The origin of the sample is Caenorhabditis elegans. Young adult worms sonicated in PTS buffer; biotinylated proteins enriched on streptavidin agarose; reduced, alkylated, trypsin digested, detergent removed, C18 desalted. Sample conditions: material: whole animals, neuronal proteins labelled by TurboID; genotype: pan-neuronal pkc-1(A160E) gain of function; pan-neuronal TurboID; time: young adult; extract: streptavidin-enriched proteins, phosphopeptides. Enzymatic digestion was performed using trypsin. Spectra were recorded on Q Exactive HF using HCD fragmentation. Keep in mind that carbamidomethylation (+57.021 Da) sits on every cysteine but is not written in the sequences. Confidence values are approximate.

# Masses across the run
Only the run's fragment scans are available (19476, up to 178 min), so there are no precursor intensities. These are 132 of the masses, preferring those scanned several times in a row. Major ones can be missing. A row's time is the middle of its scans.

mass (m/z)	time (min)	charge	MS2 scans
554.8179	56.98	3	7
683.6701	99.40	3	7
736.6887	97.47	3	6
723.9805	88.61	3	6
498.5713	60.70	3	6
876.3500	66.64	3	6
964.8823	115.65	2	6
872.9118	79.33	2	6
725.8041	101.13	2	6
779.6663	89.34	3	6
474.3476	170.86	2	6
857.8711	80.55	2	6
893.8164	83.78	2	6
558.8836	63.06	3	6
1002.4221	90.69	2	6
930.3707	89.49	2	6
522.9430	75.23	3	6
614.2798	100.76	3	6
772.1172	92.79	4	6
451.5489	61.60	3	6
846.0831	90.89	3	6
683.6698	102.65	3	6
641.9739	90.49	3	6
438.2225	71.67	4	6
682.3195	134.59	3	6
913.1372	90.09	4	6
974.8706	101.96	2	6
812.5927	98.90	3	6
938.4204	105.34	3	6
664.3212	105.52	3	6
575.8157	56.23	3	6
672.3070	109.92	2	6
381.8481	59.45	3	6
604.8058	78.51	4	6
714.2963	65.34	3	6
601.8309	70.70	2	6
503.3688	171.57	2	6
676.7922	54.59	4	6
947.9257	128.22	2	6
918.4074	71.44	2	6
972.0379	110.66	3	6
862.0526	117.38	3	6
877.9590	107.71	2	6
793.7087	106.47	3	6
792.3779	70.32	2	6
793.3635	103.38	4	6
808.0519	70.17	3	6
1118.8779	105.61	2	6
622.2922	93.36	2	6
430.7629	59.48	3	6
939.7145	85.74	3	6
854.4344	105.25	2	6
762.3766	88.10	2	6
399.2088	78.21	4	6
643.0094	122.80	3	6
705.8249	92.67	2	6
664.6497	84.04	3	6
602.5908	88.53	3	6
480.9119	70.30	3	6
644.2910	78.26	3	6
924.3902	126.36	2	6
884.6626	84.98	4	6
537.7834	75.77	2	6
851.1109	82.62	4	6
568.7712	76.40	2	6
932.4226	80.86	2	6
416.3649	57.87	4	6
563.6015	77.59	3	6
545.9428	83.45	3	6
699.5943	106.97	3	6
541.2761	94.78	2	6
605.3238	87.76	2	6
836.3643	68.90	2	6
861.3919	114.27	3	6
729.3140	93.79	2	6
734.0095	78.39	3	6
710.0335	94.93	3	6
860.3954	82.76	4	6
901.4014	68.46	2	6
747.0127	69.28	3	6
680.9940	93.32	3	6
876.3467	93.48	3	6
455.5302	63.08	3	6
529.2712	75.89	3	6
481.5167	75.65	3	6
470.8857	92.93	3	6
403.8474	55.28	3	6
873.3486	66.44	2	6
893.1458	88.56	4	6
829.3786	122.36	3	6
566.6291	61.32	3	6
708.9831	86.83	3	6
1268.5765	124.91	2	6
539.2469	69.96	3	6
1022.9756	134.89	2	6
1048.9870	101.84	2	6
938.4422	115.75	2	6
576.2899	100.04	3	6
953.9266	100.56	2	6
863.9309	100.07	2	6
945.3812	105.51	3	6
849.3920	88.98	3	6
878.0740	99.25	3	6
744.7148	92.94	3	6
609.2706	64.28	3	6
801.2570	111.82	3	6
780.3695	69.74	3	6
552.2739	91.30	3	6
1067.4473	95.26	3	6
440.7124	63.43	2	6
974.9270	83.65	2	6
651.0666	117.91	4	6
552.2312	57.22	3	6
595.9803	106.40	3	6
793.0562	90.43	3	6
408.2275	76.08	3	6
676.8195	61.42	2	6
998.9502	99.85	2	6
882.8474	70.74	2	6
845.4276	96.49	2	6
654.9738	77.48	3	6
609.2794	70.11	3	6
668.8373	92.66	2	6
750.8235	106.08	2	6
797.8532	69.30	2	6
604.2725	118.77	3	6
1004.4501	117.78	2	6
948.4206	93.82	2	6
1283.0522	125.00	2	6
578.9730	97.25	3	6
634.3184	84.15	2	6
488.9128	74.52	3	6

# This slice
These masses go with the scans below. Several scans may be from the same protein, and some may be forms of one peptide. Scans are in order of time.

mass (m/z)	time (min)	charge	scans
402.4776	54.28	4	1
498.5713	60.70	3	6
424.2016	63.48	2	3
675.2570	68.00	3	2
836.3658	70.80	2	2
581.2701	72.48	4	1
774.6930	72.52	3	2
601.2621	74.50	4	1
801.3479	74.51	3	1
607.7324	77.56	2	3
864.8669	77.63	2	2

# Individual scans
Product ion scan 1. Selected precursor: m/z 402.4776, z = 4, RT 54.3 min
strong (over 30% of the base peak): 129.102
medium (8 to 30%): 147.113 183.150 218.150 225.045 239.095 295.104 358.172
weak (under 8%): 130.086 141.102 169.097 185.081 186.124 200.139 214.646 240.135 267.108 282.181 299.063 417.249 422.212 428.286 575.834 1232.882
Assignment: none found

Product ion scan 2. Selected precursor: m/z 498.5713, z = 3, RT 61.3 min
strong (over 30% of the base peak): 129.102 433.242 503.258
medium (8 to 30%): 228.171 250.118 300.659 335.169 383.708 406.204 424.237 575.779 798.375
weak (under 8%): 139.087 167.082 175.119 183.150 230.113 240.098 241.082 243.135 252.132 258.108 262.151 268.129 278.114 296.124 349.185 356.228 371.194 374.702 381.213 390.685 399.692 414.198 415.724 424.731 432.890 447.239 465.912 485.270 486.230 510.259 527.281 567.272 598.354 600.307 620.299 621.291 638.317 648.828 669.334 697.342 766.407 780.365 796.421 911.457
Assignment: VKQEIES[Phospho]PPGSSR (0.99)
Fragment assignments: 175.119 y1, 228.171 b2, 230.113 internal-QE-28, 240.098 internal-QE-18, 243.135 internal-EI, 252.132 y5(2+), 258.108 internal-QE, 262.151 y2, 300.659 y6(2+), 335.169 y7-98(2+), 349.185 y3, 356.228 b3, 371.194 internal-QEI, 399.692 y8-98(2+), 406.204 y4, 447.239 b8-98(2+), 465.912 p-98(3+), 485.270 b4, 486.230 y5-17, 503.258 y5, 598.354 b5, 600.307 y6, 648.828 y12-98(2+), 669.334 y7-98, 796.421 b7-98, 798.375 y8-98, 911.457 y9-98

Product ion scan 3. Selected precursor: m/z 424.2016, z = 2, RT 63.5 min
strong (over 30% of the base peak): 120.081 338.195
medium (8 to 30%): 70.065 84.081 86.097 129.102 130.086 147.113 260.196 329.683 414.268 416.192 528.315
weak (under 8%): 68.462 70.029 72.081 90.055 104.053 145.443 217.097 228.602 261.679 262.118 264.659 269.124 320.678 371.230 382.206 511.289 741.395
Assignment: unassigned

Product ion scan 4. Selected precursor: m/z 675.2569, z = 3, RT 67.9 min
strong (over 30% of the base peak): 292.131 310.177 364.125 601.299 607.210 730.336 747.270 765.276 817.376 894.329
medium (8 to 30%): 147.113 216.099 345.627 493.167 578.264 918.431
Assignment: [Acetyl]-S[Phospho]DHENTGENTSEYQYK (0.99)
Fragment assignments: 147.113 y1, 216.099 internal-NT, 292.131 internal-YQ, 310.177 y2, 364.125 b3-98, 493.167 b4-98, 601.299 y4, 607.210 b5-98, 730.336 y5, 765.276 b7-98, 817.376 y6, 894.329 b8-98, 918.431 y7

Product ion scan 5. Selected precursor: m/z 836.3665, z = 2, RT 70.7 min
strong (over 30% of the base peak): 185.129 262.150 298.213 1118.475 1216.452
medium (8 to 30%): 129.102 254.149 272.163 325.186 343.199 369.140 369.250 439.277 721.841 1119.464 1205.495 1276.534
Assignment: LAIASPSGSSQS[Phospho]EDSR (0.30) or LAIASPSGSS[Phospho]QSEDSR (0.25) or LAIASPSGS[Phospho]SQSEDSR (0.20) or LAIASPS[Phospho]GSSQSEDSR (0.10)
Fragment assignments (top candidate): 185.129 b2, 254.149 internal-IAS-18, 262.150 y2, 272.163 internal-IAS, 298.213 b3, 343.199 internal-AIAS, 369.250 b4, 1118.475 y11-98, 1216.452 y11, 1276.534 y13-98

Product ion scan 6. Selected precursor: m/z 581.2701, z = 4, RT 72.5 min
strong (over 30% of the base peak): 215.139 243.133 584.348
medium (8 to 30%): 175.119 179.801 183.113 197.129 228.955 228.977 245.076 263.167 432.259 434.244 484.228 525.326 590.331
Assignment: IEELDENSDTDLQKS[Phospho]PRPR (0.50) or IEELDENSDT[Phospho]DLQKSPRPR (0.05)
Fragment assignments (top candidate): 175.119 y1, 215.139 a2, 243.133 b2, 245.076 internal-DE, 263.167 y4(2+), 525.326 y4, 590.331 y10-98(2+)

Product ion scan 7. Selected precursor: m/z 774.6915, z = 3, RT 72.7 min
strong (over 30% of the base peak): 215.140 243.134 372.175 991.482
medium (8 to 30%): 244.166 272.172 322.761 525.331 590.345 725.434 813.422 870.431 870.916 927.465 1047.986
Assignment: IEELDENSDTDLQKS[Phospho]PRPR (0.70) or IEELDENS[Phospho]DTDLQKSPRPR (0.15)
Fragment assignments (top candidate): 215.140 a2, 243.134 b2, 272.172 y2, 372.175 b3, 525.331 y4, 870.431 y15-98(2+), 991.482 y17-98(2+)

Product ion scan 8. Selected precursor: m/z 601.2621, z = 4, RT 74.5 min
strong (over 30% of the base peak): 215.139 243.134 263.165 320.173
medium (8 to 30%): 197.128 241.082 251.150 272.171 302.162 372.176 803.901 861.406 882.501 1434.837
Assignment: IEELDENS[Phospho]DTDLQKS[Phospho]PRPR (0.40) or IEELDENSDT[Phospho]DLQKS[Phospho]PRPR (0.15)
Fragment assignments (top candidate): 215.139 a2, 243.134 b2, 263.165 y4(2+), 272.171 y2, 372.176 b3

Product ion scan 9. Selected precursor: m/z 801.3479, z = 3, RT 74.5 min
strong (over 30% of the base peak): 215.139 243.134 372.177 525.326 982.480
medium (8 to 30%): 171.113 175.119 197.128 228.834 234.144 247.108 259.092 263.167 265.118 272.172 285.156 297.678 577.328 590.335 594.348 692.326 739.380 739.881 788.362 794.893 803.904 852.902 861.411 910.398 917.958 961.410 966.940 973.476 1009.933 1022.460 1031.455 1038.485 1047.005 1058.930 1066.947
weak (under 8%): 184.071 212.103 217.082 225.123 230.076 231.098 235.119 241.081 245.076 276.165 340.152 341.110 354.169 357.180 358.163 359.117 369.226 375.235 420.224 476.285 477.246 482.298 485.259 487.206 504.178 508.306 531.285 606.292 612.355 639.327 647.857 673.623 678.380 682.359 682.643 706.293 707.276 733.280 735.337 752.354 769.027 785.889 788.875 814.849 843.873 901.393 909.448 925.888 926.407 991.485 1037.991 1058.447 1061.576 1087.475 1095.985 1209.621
Assignment: IEELDENS[Phospho]DTDLQKS[Phospho]PRPR (0.99)
Fragment assignments: 175.119 y1, 215.139 a2, 217.082 internal-DT, 225.123 b2-18, 231.098 internal-EE-28, 241.081 internal-EE-18, 243.134 b2, 245.076 internal-DE, 259.092 internal-EE, 263.167 y4(2+), 272.172 y2, 297.678 y5-98(2+), 340.152 internal-ELD-18, 341.110 internal-DEN-18, 354.169 b3-18, 357.180 internal-DLQ, 358.163 internal-ELD, 359.117 internal-DEN, 372.177 b3, 482.298 y8-98(2+), 485.259 b4, 487.206 internal-EELD, 525.326 y4, 531.285 y8(2+), 590.335 y10-98(2+), 594.348 y5-98, 639.327 y10(2+), 692.326 y5, 788.362 y13-98(2+), 910.398 y15-98(2+), 966.940 y16-98(2+), 1095.985 y18-98(2+)

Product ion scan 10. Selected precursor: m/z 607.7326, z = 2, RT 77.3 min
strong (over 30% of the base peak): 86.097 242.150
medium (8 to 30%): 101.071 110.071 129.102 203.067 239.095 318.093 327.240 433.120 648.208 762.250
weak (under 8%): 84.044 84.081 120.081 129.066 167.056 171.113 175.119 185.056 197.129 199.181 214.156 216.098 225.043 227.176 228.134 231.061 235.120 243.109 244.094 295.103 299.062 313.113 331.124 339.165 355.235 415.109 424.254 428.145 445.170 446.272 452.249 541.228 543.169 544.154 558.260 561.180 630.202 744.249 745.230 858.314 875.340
Assignment: AGLLNSQDDS[Phospho]D (0.60)
Fragment assignments: 84.044 Q-17 immonium, 86.097 L/I immonium, 101.071 a2, 129.066 b2, 171.113 internal-GL, 199.181 internal-LL-28, 203.067 y2-98, 214.156 a3, 216.098 internal-SQ, 227.176 internal-LL, 228.134 internal-LN, 231.061 internal-DD, 242.150 b3, 244.094 internal-QD, 313.113 internal-SQD-18, 318.093 y3-98, 327.240 a4, 331.124 internal-SQD, 355.235 b4, 433.120 y4-98, 445.170 internal-NSQD, 452.249 b5-17, 561.180 y5-98, 648.208 y6-98, 762.250 y7-98, 875.340 y8-98

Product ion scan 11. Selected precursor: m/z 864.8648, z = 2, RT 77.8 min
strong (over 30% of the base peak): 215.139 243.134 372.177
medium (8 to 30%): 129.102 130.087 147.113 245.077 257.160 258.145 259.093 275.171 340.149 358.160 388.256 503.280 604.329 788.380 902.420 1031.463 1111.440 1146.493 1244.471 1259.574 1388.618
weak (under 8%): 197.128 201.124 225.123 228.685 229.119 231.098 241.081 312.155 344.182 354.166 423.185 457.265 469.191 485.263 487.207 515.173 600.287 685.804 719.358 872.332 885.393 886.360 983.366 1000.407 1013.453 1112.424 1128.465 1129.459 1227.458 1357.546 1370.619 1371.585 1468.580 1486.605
Against scan 9, this peptide measures about 673.31 Da lighter. The peaks in common include scan 9's b2, b3 and b4.
Assignment: IEELDENS[Phospho]DTDLQK (0.99)
Fragment assignments: 129.102 y1-18, 130.087 y1-17, 147.113 y1, 201.124 internal-LD-28, 215.139 a2, 225.123 b2-18, 229.119 internal-LD, 231.098 internal-EE-28, 241.081 internal-EE-18, 243.134 b2, 245.077 internal-DE, 257.160 y2-18, 258.145 y2-17, 259.093 internal-EE, 275.171 y2, 340.149 internal-ELD-18, 344.182 a3, 354.166 b3-18, 358.160 internal-ELD, 372.177 b3, 388.256 y3, 457.265 a4, 485.263 b4, 487.207 internal-EELD, 503.280 y4, 600.287 b5, 604.329 y5, 719.358 y6, 788.380 y7-98, 886.360 y7, 902.420 y8-98, 983.366 y8-17, 1000.407 y8, 1031.463 y9-98, 1111.440 y9-18, 1112.424 y9-17, 1128.465 b10-98, 1129.459 y9, 1146.493 y10-98, 1227.458 y10-17, 1244.471 y10, 1259.574 y11-98, 1357.546 y11, 1388.618 y12-98, 1468.580 y12-18, 1486.605 y12

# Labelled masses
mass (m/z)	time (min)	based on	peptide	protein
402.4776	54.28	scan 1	unknown	-
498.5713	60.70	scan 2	VKQEIES[Phospho]PPGSSR	C06A6.2
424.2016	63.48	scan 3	unknown	-
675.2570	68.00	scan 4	[Acetyl]-S[Phospho]DHENTGENTSEYQYK	rhi-1
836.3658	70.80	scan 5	LAIASPSGSSQS[Phospho]EDSR (site uncertain)	C06A6.2
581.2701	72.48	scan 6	IEELDENSDTDLQKS[Phospho]PRPR (uncertain)	T19C3.4, if the peptide is right
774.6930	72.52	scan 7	IEELDENSDTDLQKS[Phospho]PRPR (site uncertain)	T19C3.4
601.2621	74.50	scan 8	IEELDENS[Phospho]DTDLQKS[Phospho]PRPR (only a guess)	T19C3.4, if the peptide is right
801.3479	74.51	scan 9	IEELDENS[Phospho]DTDLQKS[Phospho]PRPR	T19C3.4
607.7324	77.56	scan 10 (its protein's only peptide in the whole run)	AGLLNSQDDS[Phospho]D (uncertain)	laat-1, if the peptide is right (rests on one peptide)
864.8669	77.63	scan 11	IEELDENS[Phospho]DTDLQK	T19C3.4

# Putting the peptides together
- Scans 2 and 5: 2 peptides of MADF domain-containing protein (C06A6.2, H2KYH8). These scans cover residues 367-382 and 461-473 of its 666 residues.
- Scans 7, 9 and 11: 2 peptides of Uncharacterized protein T19C3.4 (T19C3.4, Q10010). These scans cover residues 173-191 of its 229 residues. Scans 6 and 8 may belong here too.